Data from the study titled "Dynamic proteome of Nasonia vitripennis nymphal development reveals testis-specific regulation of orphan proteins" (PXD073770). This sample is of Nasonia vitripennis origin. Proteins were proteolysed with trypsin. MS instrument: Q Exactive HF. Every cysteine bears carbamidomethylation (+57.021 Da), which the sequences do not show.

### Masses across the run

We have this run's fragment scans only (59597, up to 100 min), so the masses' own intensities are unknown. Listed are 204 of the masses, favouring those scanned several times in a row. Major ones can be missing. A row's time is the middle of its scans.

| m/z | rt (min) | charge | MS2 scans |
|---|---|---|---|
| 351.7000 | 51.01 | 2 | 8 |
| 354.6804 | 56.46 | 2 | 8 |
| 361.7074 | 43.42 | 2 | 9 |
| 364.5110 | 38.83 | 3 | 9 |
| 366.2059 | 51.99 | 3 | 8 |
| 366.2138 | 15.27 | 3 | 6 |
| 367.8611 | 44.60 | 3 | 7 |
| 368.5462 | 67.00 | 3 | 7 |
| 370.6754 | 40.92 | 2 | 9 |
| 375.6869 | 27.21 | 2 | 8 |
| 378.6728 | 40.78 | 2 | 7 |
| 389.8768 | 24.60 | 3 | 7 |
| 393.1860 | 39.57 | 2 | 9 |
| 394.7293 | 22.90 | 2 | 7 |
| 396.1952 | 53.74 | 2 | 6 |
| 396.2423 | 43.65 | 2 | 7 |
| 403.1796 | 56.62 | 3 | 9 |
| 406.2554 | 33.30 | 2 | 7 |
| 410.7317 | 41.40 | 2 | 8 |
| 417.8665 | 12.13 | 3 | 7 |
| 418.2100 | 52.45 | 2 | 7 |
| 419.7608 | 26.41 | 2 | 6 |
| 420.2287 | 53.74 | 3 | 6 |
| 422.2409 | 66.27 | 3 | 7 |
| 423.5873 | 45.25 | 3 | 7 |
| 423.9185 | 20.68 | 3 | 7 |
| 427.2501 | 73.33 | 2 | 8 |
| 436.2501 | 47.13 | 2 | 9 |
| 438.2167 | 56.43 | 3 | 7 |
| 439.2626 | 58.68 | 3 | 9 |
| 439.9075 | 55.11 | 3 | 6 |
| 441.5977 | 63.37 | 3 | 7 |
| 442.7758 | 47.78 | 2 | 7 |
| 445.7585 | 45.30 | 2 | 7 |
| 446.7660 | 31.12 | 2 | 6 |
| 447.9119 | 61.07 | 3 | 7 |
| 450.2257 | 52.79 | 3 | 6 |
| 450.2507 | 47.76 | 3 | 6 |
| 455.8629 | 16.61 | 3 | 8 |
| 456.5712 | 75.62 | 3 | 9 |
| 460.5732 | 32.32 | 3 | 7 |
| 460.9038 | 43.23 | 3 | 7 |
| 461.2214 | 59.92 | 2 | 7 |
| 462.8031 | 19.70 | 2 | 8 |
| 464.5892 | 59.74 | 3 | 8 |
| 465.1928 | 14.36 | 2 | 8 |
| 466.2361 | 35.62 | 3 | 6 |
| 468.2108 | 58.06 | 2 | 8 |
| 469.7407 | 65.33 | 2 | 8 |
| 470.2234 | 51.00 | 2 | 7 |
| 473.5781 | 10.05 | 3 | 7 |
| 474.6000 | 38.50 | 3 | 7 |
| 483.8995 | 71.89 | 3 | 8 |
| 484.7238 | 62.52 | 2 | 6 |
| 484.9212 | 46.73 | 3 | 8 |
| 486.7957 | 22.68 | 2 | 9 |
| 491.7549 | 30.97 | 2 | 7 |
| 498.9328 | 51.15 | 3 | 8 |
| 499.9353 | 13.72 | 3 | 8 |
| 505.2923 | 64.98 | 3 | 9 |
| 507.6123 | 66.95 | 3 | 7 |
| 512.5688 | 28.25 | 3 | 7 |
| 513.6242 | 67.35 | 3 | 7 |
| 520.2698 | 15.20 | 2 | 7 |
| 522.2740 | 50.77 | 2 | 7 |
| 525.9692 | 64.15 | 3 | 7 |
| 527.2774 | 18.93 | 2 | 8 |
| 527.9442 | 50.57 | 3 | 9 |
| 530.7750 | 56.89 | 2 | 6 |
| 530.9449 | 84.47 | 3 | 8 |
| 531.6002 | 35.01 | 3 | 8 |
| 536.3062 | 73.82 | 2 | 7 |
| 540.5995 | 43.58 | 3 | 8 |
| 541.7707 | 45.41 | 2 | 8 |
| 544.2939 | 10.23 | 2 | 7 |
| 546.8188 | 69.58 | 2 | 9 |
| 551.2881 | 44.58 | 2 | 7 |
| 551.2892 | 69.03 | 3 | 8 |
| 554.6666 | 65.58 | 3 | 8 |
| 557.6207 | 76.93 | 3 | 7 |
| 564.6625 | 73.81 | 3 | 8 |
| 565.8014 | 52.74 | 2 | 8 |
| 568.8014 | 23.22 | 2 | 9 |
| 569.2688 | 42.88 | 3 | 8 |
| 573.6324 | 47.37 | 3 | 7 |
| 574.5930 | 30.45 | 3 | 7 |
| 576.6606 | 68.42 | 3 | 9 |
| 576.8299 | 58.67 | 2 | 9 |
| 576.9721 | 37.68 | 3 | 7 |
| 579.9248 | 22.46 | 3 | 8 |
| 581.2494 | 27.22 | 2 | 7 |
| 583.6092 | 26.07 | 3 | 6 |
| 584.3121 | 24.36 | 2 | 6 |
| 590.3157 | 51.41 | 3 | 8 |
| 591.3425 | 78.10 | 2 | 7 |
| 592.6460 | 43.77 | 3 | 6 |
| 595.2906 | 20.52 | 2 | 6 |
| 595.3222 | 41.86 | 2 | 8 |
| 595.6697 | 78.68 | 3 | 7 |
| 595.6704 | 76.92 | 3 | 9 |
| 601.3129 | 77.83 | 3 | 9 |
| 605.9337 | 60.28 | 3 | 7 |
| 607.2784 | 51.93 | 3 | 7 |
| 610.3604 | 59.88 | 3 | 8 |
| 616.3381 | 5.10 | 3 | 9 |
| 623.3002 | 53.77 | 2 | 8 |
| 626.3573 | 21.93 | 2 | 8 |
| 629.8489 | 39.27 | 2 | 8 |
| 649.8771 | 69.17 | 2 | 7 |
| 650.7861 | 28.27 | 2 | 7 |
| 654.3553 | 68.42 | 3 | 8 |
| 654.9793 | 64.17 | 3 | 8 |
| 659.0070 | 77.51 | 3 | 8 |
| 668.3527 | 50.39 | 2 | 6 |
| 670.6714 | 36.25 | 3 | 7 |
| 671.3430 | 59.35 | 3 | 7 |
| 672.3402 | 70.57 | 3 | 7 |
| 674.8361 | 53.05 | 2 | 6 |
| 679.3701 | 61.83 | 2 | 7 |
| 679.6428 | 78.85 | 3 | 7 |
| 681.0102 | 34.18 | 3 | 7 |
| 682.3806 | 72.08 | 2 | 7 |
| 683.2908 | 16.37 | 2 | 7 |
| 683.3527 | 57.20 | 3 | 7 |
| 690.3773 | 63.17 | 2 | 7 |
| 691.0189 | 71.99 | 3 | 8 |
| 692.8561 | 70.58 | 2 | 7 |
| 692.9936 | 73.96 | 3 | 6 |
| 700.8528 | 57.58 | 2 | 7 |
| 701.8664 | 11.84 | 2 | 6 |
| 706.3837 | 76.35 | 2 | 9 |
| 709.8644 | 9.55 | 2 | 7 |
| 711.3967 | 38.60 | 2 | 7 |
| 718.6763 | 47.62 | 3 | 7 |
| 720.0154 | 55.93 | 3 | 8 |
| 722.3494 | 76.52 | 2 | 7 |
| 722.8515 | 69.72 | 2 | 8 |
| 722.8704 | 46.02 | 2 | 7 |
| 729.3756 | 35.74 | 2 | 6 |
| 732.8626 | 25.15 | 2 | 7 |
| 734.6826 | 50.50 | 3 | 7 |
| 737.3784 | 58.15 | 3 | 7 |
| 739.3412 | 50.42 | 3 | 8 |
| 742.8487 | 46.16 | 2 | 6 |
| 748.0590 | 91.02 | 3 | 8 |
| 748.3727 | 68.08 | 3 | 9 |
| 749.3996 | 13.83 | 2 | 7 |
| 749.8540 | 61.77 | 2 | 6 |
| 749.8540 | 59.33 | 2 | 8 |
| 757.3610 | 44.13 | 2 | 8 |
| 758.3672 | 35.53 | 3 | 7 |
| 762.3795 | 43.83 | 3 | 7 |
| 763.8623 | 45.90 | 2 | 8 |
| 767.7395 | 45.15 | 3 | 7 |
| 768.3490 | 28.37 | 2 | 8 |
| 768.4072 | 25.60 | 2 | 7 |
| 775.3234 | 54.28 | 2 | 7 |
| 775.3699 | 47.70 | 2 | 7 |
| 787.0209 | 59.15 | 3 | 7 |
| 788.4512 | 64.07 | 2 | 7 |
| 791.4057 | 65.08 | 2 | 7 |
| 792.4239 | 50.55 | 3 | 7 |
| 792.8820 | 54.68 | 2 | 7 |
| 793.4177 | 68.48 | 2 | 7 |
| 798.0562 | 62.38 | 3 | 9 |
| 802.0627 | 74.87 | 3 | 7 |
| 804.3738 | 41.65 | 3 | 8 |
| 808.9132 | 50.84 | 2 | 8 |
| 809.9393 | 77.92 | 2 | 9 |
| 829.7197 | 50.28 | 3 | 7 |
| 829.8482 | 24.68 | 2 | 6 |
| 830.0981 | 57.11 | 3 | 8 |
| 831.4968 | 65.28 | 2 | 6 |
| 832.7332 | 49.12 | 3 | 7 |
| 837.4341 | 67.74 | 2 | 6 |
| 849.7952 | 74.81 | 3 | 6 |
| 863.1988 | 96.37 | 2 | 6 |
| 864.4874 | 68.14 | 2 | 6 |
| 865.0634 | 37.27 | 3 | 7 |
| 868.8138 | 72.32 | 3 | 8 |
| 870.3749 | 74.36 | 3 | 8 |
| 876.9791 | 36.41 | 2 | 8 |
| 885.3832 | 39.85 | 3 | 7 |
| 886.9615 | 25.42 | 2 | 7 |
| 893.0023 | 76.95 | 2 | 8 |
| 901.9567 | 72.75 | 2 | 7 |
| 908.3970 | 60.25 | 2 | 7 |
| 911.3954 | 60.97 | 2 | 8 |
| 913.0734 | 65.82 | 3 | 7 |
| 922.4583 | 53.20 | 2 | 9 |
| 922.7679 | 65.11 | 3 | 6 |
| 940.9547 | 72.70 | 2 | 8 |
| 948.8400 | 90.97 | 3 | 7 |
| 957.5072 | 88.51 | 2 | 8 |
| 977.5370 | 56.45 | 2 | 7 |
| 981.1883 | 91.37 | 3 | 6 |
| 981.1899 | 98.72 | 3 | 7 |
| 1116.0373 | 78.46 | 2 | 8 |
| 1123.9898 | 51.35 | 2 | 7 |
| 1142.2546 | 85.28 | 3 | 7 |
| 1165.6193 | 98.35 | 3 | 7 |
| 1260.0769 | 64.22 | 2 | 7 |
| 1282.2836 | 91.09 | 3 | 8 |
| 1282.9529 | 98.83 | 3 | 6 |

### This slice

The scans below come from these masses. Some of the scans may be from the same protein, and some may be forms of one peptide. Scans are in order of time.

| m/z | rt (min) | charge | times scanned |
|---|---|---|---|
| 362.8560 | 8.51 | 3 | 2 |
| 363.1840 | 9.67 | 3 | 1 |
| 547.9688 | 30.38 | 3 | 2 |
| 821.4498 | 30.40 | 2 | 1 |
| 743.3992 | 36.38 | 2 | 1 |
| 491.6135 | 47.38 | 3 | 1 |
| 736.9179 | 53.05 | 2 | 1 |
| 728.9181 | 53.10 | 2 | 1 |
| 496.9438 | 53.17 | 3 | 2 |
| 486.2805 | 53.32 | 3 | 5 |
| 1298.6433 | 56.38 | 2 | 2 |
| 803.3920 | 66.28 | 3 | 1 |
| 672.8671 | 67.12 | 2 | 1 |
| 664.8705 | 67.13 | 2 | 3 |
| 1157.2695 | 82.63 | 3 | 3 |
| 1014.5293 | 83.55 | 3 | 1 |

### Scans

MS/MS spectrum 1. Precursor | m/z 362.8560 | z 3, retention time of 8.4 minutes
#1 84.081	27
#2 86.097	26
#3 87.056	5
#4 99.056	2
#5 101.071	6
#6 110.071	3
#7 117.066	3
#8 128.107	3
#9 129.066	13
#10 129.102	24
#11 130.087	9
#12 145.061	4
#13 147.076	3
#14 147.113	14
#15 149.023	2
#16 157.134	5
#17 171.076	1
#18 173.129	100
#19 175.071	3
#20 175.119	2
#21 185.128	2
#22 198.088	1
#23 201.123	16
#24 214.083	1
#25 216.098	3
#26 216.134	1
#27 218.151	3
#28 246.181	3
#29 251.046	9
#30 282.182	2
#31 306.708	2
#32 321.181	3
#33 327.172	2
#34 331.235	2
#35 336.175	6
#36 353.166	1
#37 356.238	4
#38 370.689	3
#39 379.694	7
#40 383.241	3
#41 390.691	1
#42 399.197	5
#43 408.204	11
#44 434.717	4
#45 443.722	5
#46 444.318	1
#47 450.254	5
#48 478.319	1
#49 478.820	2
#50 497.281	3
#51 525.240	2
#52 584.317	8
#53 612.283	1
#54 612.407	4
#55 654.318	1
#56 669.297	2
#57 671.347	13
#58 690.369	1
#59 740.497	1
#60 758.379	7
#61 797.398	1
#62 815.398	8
Suggested sequence: SLAGSSSNHVK
P(correct): 0.99
Source protein: Fructose-bisphosphate aldolase (100118253, A0A7M7Q3V4)
Fragment annotation:
mz,ion
173.129,a2
84.081,imm K-NH3
86.097,imm L/I
129.102,y1-H2O
201.123,b2
147.113,y1
129.066,internal-AG
671.347,y6
408.204,y8²⁺
130.087,y1-NH3
815.398,y8
584.317,y5
758.379,y7
379.694,y7²⁺
101.071,internal-AG-CO
336.175,y6²⁺
157.134,internal-LA-CO
443.722,y9²⁺
87.056,imm N
399.197,y8-H2O²⁺
145.061,internal-GS
434.717,y9-H2O²⁺
246.181,y2
370.689,y7-H2O²⁺
117.066,internal-GS-CO
497.281,y4
216.098,internal-AGS
110.071,imm H
383.241,y3
147.076,internal-SS-CO
175.071,internal-SS
185.128,internal-LA
327.172,y6-H2O²⁺
797.398,y8-H2O
198.088,internal-AGS-H2O
654.318,y6-NH3

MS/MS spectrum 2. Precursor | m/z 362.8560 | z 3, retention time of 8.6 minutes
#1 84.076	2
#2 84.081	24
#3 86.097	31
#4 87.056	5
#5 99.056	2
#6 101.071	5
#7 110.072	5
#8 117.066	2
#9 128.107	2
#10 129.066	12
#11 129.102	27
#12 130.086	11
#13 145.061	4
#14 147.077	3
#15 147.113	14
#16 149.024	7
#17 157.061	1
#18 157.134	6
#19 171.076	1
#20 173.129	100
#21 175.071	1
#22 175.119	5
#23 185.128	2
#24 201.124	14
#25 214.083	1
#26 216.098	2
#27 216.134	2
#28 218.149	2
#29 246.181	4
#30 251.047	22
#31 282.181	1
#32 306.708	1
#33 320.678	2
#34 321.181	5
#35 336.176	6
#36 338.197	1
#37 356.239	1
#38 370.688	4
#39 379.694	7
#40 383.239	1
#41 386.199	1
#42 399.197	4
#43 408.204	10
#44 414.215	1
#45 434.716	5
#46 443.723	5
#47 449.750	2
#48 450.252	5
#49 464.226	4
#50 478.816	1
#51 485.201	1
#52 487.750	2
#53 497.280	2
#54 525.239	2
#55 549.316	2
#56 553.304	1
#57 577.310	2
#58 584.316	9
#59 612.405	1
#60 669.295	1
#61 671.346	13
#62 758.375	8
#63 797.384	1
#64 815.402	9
The same precursor as scan 1 and at about the same time. Shared peaks include that scan's y5, y6, y6²⁺, y7, y7²⁺, y8, y8²⁺ and y9²⁺.
Suggested sequence: SLAGSSSNHVK
P(correct): 0.99
Source protein: Fructose-bisphosphate aldolase (100118253, A0A7M7Q3V4)
Fragment annotation:
mz,ion
173.129,a2
86.097,imm L/I
129.102,y1-H2O
84.081,imm K-NH3
147.113,y1
201.124,b2
671.346,y6
129.066,internal-AG
130.086,y1-NH3
408.204,y8²⁺
584.316,y5
815.402,y8
758.375,y7
379.694,y7²⁺
157.134,internal-LA-CO
336.176,y6²⁺
443.723,y9²⁺
101.071,internal-AG-CO
110.072,imm H
87.056,imm N
434.716,y9-H2O²⁺
246.181,y2
145.061,internal-GS
370.688,y7-H2O²⁺
399.197,y8-H2O²⁺
147.077,internal-SS-CO
117.066,internal-GS-CO
216.098,internal-AGS
497.280,y4
185.128,internal-LA
175.071,internal-SS
383.239,y3
797.384,y8-H2O
157.061,internal-SS-H2O

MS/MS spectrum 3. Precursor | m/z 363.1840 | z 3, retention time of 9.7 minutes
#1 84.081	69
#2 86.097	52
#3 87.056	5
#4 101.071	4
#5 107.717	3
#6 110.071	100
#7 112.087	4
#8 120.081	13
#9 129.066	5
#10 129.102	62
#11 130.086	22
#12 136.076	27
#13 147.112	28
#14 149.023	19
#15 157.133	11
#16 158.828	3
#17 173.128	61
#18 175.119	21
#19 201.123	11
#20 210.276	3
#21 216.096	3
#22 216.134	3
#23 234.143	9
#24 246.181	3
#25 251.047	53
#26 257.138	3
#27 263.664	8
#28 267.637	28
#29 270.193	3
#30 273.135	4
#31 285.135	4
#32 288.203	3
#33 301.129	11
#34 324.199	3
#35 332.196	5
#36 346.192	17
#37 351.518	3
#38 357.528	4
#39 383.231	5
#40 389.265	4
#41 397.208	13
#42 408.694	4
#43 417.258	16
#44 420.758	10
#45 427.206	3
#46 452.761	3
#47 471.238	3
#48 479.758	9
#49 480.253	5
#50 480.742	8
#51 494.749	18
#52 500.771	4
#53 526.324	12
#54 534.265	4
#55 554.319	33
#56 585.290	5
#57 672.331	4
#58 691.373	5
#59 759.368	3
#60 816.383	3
Relative to scan 1, the neutral mass is about 0.98 Da heavier. The peaks in common include scan 1's b2, y1 and y2. Shifted by that mass, divided by the ion's charge: scan 1's y5 to 585.290, y6 to 672.331, y7 to 759.368, y8 to 816.383, y8²⁺ to 408.694.
Suggested sequence: SLAGSSSN(+0.98)HVK
P(correct): 0.85
Alternatives: none of these - 0.15
Source protein: Fructose-bisphosphate aldolase (100118253, A0A7M7Q3V4)
Fragment annotation:
mz,ion
110.071,imm H
84.081,imm K-NH3
129.102,y1-H2O
173.128,a2
86.097,imm L/I
147.112,y1
130.086,y1-NH3
201.123,b2
480.253,y4-H2O
585.290,y5
672.331,y6
408.694,y8²⁺
246.181,y2
759.368,y7
816.383,y8
216.096,internal-AGS

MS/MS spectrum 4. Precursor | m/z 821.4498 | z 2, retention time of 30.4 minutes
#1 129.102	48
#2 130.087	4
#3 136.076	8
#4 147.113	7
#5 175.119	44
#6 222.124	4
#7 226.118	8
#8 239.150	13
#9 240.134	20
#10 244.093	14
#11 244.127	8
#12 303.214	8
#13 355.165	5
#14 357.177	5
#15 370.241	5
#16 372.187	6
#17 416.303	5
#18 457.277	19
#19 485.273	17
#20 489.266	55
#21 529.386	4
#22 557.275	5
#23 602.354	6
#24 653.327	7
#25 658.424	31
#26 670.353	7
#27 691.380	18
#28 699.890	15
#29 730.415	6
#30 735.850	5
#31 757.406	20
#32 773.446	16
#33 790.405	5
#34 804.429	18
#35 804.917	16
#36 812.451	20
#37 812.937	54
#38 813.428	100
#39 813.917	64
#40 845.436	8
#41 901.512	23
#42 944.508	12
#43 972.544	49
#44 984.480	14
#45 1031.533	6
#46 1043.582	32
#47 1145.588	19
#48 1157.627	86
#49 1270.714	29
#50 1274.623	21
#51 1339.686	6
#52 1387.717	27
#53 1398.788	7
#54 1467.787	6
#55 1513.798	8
Suggested sequence: KDQINAAQDELIKR
P(correct): 0.99
Source protein: Fructose-bisphosphate aldolase (100118253, A0A7M7Q3V4)
Fragment annotation:
mz,ion
1157.627,y10
812.937,prec-NH3²⁺
972.544,y8
175.119,y1
1043.582,y9
658.424,y5
1270.714,y11
901.512,y7
812.451,prec-H2O²⁺
757.406,y13²⁺
457.277,a4
691.380,y12-NH3²⁺
485.273,b4
773.446,y6
699.890,y12²⁺
244.093,internal-DQ
984.480,b9
303.214,y2
1513.798,y13
244.127,b2
226.118,b2-H2O
670.353,b6
653.327,b6-NH3
1398.788,y12
1467.787,b13
372.187,b3
1339.686,b12
355.165,b3-NH3
416.303,y3
357.177,internal-DQI
529.386,y4

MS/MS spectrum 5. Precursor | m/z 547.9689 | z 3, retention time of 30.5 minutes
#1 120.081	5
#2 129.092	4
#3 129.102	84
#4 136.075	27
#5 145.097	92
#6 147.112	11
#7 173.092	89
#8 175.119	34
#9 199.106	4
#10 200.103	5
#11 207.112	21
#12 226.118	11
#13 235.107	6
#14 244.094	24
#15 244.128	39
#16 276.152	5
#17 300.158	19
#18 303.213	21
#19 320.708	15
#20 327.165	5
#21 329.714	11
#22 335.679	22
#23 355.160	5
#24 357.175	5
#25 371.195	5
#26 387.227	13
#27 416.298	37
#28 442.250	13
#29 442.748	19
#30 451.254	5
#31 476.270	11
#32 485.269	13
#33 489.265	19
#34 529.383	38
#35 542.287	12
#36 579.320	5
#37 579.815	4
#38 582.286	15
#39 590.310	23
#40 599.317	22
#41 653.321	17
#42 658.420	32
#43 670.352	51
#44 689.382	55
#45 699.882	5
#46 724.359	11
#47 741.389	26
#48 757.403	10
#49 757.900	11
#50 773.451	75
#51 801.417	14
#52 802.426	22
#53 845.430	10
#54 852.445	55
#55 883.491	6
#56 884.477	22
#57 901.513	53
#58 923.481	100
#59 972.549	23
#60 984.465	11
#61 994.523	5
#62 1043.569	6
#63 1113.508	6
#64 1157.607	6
The same neutral mass as scan 4, at another charge and at about the same time. Shared peaks include that scan's y5, y6, y7, y8, y9, y10, y12²⁺ and y13²⁺.
Suggested sequence: KDQINAAQDELIKR
P(correct): 0.99
Source protein: Fructose-bisphosphate aldolase (100118253, A0A7M7Q3V4)
Fragment annotation:
mz,ion
773.451,y6
901.513,y7
670.352,b6
244.128,b2
529.383,y4
416.298,y3
175.119,y1
658.420,y5
741.389,b7
244.094,internal-DQ
972.549,y8
599.317,b5
335.679,b6²⁺
884.477,y7-NH3
303.213,y2
442.748,y7-NH3²⁺
300.158,b5²⁺
653.321,b6-NH3
582.286,b5-NH3
320.708,y5-H2O²⁺
442.250,y7-H2O²⁺
387.227,y6²⁺
485.269,b4
542.287,prec-NH3³⁺
329.714,y5²⁺
724.359,b7-NH3
757.900,y13²⁺+i
984.465,b9
226.118,b2-H2O
757.403,y13²⁺
883.491,y7-H2O
1043.569,y9
1157.607,y10
1113.508,b10
327.165,b6-NH3²⁺
357.175,internal-DQI
371.195,b7²⁺
451.254,y7²⁺
699.882,y12²⁺
579.320,y10²⁺
355.160,b3-NH3
200.103,internal-AQ

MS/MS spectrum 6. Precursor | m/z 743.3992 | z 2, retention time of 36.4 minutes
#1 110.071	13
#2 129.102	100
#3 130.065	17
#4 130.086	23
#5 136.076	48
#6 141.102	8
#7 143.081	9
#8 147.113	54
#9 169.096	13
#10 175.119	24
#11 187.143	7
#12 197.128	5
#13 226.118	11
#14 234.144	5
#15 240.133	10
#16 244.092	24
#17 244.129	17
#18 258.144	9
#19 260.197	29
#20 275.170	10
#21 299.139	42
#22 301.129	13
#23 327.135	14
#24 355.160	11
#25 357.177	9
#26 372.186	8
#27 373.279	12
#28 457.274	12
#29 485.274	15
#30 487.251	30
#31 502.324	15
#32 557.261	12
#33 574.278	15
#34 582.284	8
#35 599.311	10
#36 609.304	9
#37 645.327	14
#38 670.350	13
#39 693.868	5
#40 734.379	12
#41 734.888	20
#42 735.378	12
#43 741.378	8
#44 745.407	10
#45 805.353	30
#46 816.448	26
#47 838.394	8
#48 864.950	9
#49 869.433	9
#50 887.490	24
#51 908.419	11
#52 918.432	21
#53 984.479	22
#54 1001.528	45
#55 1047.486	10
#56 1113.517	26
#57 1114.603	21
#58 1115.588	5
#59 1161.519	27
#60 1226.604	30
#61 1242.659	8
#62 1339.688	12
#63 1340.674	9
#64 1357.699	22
Against scan 5, this peptide measures about 156.10 Da lighter. Recurring here: scan 5's b2, b4, b5, b6, b7, b9 and b10. Shifted by that mass: that scan's y2 to 147.113 (y1 here), y3 to 260.197 (y2 here), y4 to 373.279 (y3 here), y5 to 502.324 (y4 here), y7 to 745.407 (y6 here).
Suggested sequence: KDQINAAQDELIK
P(correct): 0.99
Source protein: Fructose-bisphosphate aldolase (100118253, A0A7M7Q3V4)
Fragment annotation:
mz,ion
129.102,y1-H2O
147.113,y1
1001.528,y9
1226.604,b11
260.197,y2
816.448,y7
1113.517,b10
244.092,internal-DQ
887.490,y8
130.086,y1-NH3
984.479,b9
1357.699,y12
1114.603,y10
734.888,prec-NH3²⁺
244.129,b2
502.324,y4
485.274,b4
670.350,b6
734.379,prec-H2O²⁺
457.274,a4
557.261,b10²⁺
1339.688,b12
373.279,y3
226.118,b2-H2O
355.160,b3-NH3
745.407,y6
599.311,b5
357.177,internal-DQI
1340.674,y12-NH3
869.433,b8
143.081,internal-AA
1242.659,y11
582.284,b5-NH3
741.378,b7
372.186,b3
Apparently also in the isolation window: YYNELCASPDQK [z=2] - y2 275.170, b2 327.135, y4 487.251, y7 805.353, y8 918.432, y10 1161.519

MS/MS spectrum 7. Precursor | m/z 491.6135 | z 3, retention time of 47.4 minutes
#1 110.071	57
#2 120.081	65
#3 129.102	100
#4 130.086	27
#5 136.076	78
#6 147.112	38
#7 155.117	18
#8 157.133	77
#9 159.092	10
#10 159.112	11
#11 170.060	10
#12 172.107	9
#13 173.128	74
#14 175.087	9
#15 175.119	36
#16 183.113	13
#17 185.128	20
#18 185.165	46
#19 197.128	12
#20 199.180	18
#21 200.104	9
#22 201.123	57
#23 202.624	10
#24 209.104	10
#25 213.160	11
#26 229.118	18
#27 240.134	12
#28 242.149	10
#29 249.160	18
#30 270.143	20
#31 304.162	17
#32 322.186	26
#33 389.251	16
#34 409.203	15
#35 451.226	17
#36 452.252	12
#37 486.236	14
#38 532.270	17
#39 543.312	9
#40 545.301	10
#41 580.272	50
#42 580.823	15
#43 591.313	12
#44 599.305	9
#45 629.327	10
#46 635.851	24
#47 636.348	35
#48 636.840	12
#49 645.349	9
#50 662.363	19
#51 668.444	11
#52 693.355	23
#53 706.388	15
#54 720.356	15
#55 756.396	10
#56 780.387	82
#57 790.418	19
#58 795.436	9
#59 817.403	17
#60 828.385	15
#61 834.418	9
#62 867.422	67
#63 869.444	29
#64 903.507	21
Suggested sequence: ALQASVLQAW(+15.99)GGKK
P(correct): 0.75
Alternatives: none of these - 0.25
Source protein: Fructose-bisphosphate aldolase (100118253, A0A7M7Q3V4), if the peptide is right
Fragment annotation:
mz,ion
129.102,y1-H2O
157.133,a2
147.112,y1
636.348,y12-NH3²⁺
130.086,y1-NH3
635.851,y12-H2O²⁺
903.507,y8
185.128,b2
790.418,y7
662.363,y6
389.251,y4
580.823,y11²⁺
452.252,y8²⁺
159.092,imm W
545.301,y10²⁺

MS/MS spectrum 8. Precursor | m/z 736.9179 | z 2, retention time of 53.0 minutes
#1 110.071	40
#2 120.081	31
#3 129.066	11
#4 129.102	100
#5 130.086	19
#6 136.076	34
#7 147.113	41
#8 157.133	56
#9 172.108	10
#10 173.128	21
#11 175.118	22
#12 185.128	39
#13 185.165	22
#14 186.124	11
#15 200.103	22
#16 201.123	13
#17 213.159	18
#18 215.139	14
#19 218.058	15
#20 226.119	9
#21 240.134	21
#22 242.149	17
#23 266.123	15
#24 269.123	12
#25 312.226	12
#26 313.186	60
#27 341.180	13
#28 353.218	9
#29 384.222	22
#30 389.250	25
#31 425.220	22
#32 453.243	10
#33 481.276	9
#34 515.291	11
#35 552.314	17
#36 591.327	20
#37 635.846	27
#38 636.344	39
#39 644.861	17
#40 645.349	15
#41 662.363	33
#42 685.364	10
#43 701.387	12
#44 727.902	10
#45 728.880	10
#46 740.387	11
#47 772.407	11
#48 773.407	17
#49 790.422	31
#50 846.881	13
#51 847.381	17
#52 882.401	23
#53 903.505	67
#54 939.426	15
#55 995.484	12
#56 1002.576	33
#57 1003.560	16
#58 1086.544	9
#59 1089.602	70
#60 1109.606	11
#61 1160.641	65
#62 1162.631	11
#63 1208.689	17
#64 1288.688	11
Suggested sequence: ALQASVLQAW(+15.99)GGKK
P(correct): 0.90
Source protein: Fructose-bisphosphate aldolase (100118253, A0A7M7Q3V4)
Fragment annotation:
mz,ion
129.102,y1-H2O
1089.602,y10
903.505,y8
1160.641,y11
313.186,b3
157.133,a2
147.113,y1
636.344,y12-NH3²⁺
185.128,b2
1002.576,y9
662.363,y6
790.422,y7
635.846,y12-H2O²⁺
389.250,y4
200.103,internal-QA
384.222,b4
185.165,internal-VL-CO
591.327,y5
130.086,y1-NH3
213.159,internal-VL
242.149,internal-LQ
552.314,b6-H2O
644.861,y12²⁺
701.387,y13²⁺
1288.688,y12
186.124,internal-GK
727.902,prec-H2O²⁺
453.243,b5-H2O
172.108,internal-QA-CO

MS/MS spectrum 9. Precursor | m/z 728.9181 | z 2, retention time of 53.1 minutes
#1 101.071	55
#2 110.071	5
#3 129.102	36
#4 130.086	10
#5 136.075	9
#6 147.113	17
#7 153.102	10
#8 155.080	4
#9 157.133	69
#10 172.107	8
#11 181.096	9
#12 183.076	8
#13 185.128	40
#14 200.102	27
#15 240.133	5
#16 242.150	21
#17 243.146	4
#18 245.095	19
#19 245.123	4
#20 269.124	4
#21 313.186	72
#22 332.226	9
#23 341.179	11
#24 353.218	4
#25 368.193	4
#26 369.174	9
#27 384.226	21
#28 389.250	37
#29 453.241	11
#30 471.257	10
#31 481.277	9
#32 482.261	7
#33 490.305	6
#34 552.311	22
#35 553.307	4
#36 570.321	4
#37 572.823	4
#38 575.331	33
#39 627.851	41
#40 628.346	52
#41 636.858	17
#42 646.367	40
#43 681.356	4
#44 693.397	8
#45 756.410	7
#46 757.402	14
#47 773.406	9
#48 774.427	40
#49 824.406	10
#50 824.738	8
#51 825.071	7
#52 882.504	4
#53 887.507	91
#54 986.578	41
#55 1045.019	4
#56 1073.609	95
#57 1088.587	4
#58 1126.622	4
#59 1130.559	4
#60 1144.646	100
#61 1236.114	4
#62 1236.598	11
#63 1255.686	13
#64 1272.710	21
Compared with scan 8, this peptide measures about 16.00 Da lighter. The peaks in common include scan 8's b2, b3, b4, y1 and y4. Shifted by that mass: scan 8's y5 to 575.331, y6 to 646.367, y7 to 774.427, y8 to 887.507, y9 to 986.578.
Suggested sequence: ALQASVLQAWGGKK
P(correct): 0.99
Source protein: Fructose-bisphosphate aldolase (100118253, A0A7M7Q3V4)
Fragment annotation:
mz,ion
1144.646,y11
1073.609,y10
887.507,y8
313.186,b3
157.133,a2
101.071,imm Q
628.346,y12-NH3²⁺
627.851,y12-H2O²⁺
986.578,y9
646.367,y6
185.128,b2
774.427,y7
389.250,y4
129.102,y1-H2O
575.331,y5
200.102,internal-QA
552.311,b6-H2O
242.150,internal-LQ
1272.710,y12
384.226,b4
147.113,y1
636.858,y12²⁺
757.402,y7-NH3
1255.686,y12-NH3
453.241,b5-H2O
130.086,y1-NH3
471.257,b5
332.226,y3
693.397,y13²⁺
172.107,internal-QA-CO
1126.622,y11-H2O
572.823,y11²⁺
570.321,b6
243.146,internal-GGK
882.504,b9

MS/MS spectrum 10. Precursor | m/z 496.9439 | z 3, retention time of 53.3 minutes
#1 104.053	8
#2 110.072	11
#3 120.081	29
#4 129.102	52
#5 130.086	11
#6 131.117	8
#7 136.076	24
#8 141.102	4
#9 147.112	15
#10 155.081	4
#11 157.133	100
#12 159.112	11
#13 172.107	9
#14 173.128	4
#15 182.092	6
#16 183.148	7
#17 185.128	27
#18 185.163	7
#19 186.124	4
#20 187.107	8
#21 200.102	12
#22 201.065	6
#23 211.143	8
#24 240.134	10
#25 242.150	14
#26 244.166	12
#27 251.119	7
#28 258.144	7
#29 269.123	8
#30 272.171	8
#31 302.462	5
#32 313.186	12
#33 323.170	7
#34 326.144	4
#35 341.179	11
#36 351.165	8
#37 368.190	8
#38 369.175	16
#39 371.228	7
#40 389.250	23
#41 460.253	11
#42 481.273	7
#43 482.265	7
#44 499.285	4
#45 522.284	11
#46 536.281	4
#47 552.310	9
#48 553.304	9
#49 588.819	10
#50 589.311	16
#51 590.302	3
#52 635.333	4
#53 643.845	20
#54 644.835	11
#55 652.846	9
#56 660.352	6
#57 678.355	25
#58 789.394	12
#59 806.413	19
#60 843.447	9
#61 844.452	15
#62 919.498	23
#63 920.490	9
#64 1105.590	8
Against scan 9, this peptide measures about 31.99 Da heavier. The peaks in common include that scan's b2, b3, y1 and y4. Moved by the same mass, divided by the ion's charge: scan 9's y6 to 678.355, y7 to 806.413, y8 to 919.498, y10 to 1105.590, y11²⁺ to 588.819.
Suggested sequence: ALQASVLQAW(+31.99)GGKK
P(correct): 0.90
Source protein: Fructose-bisphosphate aldolase (100118253, A0A7M7Q3V4)
Fragment annotation:
mz,ion
157.133,a2
129.102,y1-H2O
185.128,b2
678.355,y6
919.498,y8
389.250,y4
643.845,y12-H2O²⁺
806.413,y7
147.112,y1
242.150,internal-LQ
200.102,internal-QA
789.394,y7-NH3
313.186,b3
460.253,y8²⁺
130.086,y1-NH3
159.112,internal-SV-CO
240.134,internal-ASV-H2O
588.819,y11²⁺
652.846,y12²⁺
553.304,y10²⁺
172.107,internal-QA-CO
552.310,b6-H2O
1105.590,y10
187.107,internal-SV
258.144,internal-ASV
371.228,internal-ASVL
186.124,internal-GK

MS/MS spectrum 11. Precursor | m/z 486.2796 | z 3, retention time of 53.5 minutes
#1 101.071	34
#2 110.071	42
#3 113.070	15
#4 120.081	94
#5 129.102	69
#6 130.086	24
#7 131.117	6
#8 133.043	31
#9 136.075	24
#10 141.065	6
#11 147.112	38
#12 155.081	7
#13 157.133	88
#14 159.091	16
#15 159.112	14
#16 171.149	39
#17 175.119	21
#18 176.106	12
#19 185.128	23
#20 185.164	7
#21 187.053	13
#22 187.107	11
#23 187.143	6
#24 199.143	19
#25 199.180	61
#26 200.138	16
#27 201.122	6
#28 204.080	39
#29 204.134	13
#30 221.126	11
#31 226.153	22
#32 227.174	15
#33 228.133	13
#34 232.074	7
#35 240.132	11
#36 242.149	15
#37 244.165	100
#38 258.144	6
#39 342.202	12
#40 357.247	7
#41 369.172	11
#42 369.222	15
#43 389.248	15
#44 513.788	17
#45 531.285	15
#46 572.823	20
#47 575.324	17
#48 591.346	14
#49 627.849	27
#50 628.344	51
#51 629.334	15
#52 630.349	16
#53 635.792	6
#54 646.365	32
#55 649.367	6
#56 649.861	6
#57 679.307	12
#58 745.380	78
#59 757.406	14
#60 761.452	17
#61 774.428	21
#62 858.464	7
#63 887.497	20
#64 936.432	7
The same neutral mass as scan 9, at another charge and at about the same time. Shared peaks include scan 9's b2, y1, y4, y5, y6, y7, y8 and y11²⁺.
Suggested sequence: ALQASVLQAWGGKK
P(correct): 0.99
Source protein: Fructose-bisphosphate aldolase (100118253, A0A7M7Q3V4)
Fragment annotation:
mz,ion
157.133,a2
129.102,y1-H2O
628.344,y12-NH3²⁺
147.112,y1
101.071,imm Q
646.365,y6
627.849,y12-H2O²⁺
130.086,y1-NH3
185.128,b2
774.428,y7
887.497,y8
572.823,y11²⁺
575.324,y5
159.091,imm W
389.248,y4
629.334,y6-NH3
757.406,y7-NH3
240.132,internal-ASV-H2O
258.144,internal-ASV

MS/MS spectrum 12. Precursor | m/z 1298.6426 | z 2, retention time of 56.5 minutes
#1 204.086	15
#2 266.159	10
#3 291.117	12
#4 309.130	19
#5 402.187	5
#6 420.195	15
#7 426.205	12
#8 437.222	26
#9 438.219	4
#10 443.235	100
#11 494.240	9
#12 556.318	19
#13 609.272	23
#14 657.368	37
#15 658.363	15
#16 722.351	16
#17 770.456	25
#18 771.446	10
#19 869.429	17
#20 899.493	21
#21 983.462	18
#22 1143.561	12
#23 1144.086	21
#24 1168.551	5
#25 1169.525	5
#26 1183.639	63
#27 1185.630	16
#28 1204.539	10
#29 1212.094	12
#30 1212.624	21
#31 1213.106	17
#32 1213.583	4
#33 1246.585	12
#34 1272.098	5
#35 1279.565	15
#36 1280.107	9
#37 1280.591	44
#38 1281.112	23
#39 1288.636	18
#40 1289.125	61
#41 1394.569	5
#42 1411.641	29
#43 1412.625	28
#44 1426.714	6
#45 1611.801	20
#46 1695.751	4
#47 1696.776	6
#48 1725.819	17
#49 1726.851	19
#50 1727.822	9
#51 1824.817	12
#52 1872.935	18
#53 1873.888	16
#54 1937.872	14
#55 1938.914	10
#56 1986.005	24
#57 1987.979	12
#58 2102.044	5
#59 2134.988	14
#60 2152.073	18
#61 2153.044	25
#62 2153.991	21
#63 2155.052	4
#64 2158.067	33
Suggested sequence: unassigned
A peptide near this m/z would explain some peaks: GNHKGDLFNGQQDGNIEITLPNGR [z=2] - b3 309.130, b4 437.222, y4 443.235, y5 556.318, b6 609.272, y6 657.368, y7 770.456, b8 869.429, y8 899.493, b11 1168.551, y11 1183.639, b13 1411.641, y15 1611.801, b17 1824.817, y18 1986.005

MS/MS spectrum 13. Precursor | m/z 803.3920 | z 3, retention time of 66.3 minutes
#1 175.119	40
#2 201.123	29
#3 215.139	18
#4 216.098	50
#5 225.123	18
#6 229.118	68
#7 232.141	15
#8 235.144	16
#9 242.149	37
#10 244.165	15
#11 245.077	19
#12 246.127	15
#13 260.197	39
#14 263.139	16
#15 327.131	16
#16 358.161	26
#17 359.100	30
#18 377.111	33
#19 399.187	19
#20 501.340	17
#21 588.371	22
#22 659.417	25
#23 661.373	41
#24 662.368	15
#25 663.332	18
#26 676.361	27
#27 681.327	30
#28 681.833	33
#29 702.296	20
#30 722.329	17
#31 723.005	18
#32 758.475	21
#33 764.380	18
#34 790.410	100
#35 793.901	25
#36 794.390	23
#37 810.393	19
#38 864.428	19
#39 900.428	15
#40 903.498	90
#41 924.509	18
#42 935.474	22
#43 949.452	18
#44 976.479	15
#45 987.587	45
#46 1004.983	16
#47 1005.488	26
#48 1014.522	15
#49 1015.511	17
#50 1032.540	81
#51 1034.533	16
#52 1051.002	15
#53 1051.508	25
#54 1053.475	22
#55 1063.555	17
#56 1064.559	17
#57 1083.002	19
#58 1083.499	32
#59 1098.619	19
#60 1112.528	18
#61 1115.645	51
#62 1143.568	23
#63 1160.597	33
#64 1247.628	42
Suggested sequence: no peptide assigned
A peptide near this m/z would explain some peaks: LDESQEIECQILK [z=2] - b2 229.118, y2 260.197, b3 358.161, y4 501.340, y5 661.373, b6 702.296, y6 790.410, y7 903.498, y8 1032.540, y9 1160.597, y10 1247.628

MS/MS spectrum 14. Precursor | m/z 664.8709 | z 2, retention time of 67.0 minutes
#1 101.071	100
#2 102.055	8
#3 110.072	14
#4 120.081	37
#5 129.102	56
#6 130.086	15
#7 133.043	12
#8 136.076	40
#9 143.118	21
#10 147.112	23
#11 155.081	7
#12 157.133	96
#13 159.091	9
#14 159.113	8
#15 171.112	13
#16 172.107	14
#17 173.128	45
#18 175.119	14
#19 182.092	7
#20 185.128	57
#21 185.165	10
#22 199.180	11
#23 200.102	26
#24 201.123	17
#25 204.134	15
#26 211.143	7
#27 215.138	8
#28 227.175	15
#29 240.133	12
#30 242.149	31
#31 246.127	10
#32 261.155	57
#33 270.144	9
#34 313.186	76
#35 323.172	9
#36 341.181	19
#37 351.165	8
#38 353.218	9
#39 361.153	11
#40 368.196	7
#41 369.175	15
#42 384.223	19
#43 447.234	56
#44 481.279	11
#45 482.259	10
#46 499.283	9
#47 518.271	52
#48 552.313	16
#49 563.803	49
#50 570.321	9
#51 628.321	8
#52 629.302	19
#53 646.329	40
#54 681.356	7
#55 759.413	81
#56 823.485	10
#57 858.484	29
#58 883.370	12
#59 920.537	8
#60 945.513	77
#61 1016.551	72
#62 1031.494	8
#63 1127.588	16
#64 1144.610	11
Compared with scan 11, the neutral mass is about 128.09 Da lighter. The peaks in common include scan 11's b2 and y1. Shifted by that mass: that scan's y4 to 261.155 (y3 here), y5 to 447.234 (y4 here), y6 to 518.271 (y5 here), y7 to 646.329 (y6 here), y8 to 759.413 (y7 here).
Suggested sequence: ALQASVLQAWGGK
P(correct): 0.99
Source protein: Fructose-bisphosphate aldolase (100118253, A0A7M7Q3V4)
Fragment annotation:
mz,ion
101.071,imm Q
157.133,a2
759.413,y7
945.513,y9
313.186,b3
1016.551,y10
261.155,y3
185.128,b2
447.234,y4
129.102,y1-H2O
518.271,y5
563.803,y11-H2O²⁺
646.329,y6
242.149,internal-LQ
858.484,y8
200.102,internal-QA
147.112,y1
384.223,b4
629.302,y6-NH3
552.313,b6-H2O
1127.588,y11-NH3
204.134,y2
130.086,y1-NH3
172.107,internal-QA-CO
1144.610,y11
570.321,b6
159.091,imm W

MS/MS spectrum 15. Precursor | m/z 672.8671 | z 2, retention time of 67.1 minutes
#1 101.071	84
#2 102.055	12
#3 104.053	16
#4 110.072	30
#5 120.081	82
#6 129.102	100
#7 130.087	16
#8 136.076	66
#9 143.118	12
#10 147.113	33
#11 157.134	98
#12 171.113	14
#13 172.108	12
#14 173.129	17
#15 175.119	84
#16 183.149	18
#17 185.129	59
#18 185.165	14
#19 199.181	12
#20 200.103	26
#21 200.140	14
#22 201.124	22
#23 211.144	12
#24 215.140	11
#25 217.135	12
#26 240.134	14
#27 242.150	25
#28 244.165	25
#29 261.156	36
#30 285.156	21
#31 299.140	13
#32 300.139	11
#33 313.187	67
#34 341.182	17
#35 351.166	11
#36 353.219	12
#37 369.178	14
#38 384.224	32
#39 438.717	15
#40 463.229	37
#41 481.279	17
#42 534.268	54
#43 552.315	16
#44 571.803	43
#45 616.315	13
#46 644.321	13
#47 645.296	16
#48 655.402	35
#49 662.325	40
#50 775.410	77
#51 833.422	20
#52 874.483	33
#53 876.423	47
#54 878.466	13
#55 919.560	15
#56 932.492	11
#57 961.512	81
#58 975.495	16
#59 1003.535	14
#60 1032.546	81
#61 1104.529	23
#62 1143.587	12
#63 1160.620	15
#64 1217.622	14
Relative to scan 14, the neutral mass is about 15.99 Da heavier. Shared peaks include that scan's b2, b3, b4, y1 and y3. Shifted by that mass: scan 14's y4 to 463.229, y5 to 534.268, y6 to 662.325, y7 to 775.410, y8 to 874.483.
Suggested sequence: ALQASVLQAW(+15.99)GGK
P(correct): 0.90
Source protein: Fructose-bisphosphate aldolase (100118253, A0A7M7Q3V4)
Fragment annotation:
mz,ion
129.102,y1-H2O
157.134,a2
101.071,imm Q
961.512,y9
1032.546,y10
775.410,y7
313.187,b3
185.129,b2
534.268,y5
571.803,y11-H2O²⁺
662.325,y6
463.229,y4
261.156,y3
147.113,y1
874.483,y8
384.224,b4
200.103,internal-QA
242.150,internal-LQ
130.087,y1-NH3
645.296,y6-NH3
552.315,b6-H2O
1143.587,y11-NH3
172.108,internal-QA-CO

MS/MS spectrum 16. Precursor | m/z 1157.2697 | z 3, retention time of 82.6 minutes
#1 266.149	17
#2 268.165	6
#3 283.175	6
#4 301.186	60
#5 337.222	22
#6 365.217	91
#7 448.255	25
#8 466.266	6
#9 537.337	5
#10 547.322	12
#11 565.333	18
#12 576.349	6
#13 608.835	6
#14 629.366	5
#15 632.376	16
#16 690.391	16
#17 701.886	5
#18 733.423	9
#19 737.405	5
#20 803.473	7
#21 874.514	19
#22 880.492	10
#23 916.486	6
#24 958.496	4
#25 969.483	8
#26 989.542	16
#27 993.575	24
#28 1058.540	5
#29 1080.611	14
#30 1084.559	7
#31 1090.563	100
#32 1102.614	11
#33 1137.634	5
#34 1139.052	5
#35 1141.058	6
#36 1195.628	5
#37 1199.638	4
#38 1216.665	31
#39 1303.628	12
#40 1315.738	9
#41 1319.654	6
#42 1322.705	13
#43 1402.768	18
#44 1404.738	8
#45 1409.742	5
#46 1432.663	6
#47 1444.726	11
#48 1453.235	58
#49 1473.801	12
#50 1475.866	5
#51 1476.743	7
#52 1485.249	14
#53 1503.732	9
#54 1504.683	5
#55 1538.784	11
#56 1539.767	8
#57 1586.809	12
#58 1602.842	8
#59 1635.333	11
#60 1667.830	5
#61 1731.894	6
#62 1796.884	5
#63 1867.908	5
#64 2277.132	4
Suggested sequence: TVPPAVPGITFLSGGQSEEEASVNLDAINKFPGK
P(correct): 0.99
Source protein: Fructose-bisphosphate aldolase (100118253, A0A7M7Q3V4)
Fragment annotation:
mz,ion
1090.563,y32³⁺
365.217,internal-VPPA
301.186,y3
1453.235,y28²⁺
1216.665,y11
448.255,y4
874.514,y8
565.333,b6
1402.768,y13
266.149,internal-PPA
989.542,y9
690.391,y6
1080.611,b11
1473.801,y14
1586.809,y31²⁺
547.322,b6-H2O
1635.333,y32²⁺
1102.614,y10
1444.726,y28-NH3²⁺
1315.738,y12
1602.842,y15
803.473,y7
268.165,internal-PAV
466.266,b5
576.349,y5
608.835,y11²⁺
283.175,y3-H2O
1319.654,y25²⁺
1731.894,y16
537.337,a6
737.405,y14²⁺
701.886,y13²⁺
629.366,internal-PGITFL
1139.052,y22²⁺
1199.638,y11-NH3

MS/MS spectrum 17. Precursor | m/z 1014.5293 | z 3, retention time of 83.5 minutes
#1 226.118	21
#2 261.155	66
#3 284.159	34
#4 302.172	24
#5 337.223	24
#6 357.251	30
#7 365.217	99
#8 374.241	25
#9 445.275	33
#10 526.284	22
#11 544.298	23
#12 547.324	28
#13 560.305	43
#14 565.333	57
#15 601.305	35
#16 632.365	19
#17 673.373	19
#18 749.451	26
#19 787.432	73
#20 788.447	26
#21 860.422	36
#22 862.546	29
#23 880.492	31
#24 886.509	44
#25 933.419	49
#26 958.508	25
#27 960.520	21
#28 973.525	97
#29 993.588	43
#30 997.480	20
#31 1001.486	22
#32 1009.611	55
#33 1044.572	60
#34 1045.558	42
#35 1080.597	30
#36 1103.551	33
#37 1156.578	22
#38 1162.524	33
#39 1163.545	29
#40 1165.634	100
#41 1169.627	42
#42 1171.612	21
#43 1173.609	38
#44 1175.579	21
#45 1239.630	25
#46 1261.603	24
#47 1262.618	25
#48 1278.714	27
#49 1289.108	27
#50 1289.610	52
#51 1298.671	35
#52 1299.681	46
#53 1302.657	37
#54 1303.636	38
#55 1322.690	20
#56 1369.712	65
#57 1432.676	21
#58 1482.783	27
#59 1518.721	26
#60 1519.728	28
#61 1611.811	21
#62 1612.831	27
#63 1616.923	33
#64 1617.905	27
Suggested sequence: TVPPAVPGITFLSGGQSEEEASVNLDAINK with an M+1 precursor
P(correct): 0.90
Source protein: Fructose-bisphosphate aldolase (100118253, A0A7M7Q3V4)
Fragment annotation:
mz,ion
365.217,internal-VPPA
973.525,y9
787.432,y7
261.155,y2
1044.572,y10
565.333,b6
886.509,y8
560.305,y5
1173.609,y11
1302.657,y12
445.275,y4
1080.597,b11
1519.728,y14+i
547.324,b6-H2O
1518.721,y14
374.241,y3
1156.578,y11-NH3

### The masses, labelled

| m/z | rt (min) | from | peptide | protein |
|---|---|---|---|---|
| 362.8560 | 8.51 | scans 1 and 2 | SLAGSSSNHVK | Fructose-bisphosphate aldolase (A0A7M7Q3V4) |
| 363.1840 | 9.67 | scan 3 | SLAGSSSN(+0.98)HVK | Fructose-bisphosphate aldolase (A0A7M7Q3V4) |
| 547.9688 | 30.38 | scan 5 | KDQINAAQDELIKR | Fructose-bisphosphate aldolase (A0A7M7Q3V4) |
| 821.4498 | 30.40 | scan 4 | KDQINAAQDELIKR | Fructose-bisphosphate aldolase (A0A7M7Q3V4) |
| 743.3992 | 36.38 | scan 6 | KDQINAAQDELIK | Fructose-bisphosphate aldolase (A0A7M7Q3V4) |
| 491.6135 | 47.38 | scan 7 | ALQASVLQAW(+15.99)GGKK (uncertain) | Fructose-bisphosphate aldolase (A0A7M7Q3V4), if the peptide is right |
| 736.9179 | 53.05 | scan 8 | ALQASVLQAW(+15.99)GGKK | Fructose-bisphosphate aldolase (A0A7M7Q3V4) |
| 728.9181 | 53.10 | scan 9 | ALQASVLQAWGGKK | Fructose-bisphosphate aldolase (A0A7M7Q3V4) |
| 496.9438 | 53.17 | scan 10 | ALQASVLQAW(+31.99)GGKK | Fructose-bisphosphate aldolase (A0A7M7Q3V4) |
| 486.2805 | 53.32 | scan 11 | ALQASVLQAWGGKK | Fructose-bisphosphate aldolase (A0A7M7Q3V4) |
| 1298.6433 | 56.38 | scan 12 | unknown | - |
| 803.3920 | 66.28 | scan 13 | unknown | - |
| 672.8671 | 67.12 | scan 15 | ALQASVLQAW(+15.99)GGK | Fructose-bisphosphate aldolase (A0A7M7Q3V4) |
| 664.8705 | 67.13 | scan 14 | ALQASVLQAWGGK | Fructose-bisphosphate aldolase (A0A7M7Q3V4) |
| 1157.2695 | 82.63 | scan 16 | TVPPAVPGITFLSGGQSEEEASVNLDAINKFPGK | Fructose-bisphosphate aldolase (A0A7M7Q3V4) |
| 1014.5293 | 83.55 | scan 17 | TVPPAVPGITFLSGGQSEEEASVNLDAINK with an M+1 precursor | Fructose-bisphosphate aldolase (A0A7M7Q3V4) |

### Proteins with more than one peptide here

- Scans 1, 2, 3, 4, 5, 6, 8, 9, 10, 11, 14, 15, 16 and 17: 7 peptides of Fructose-bisphosphate aldolase (100118253, A0A7M7Q3V4). These scans cover residues 262-295, 307-333 and 352-362 of its 366 residues. Scan 7 may belong here too.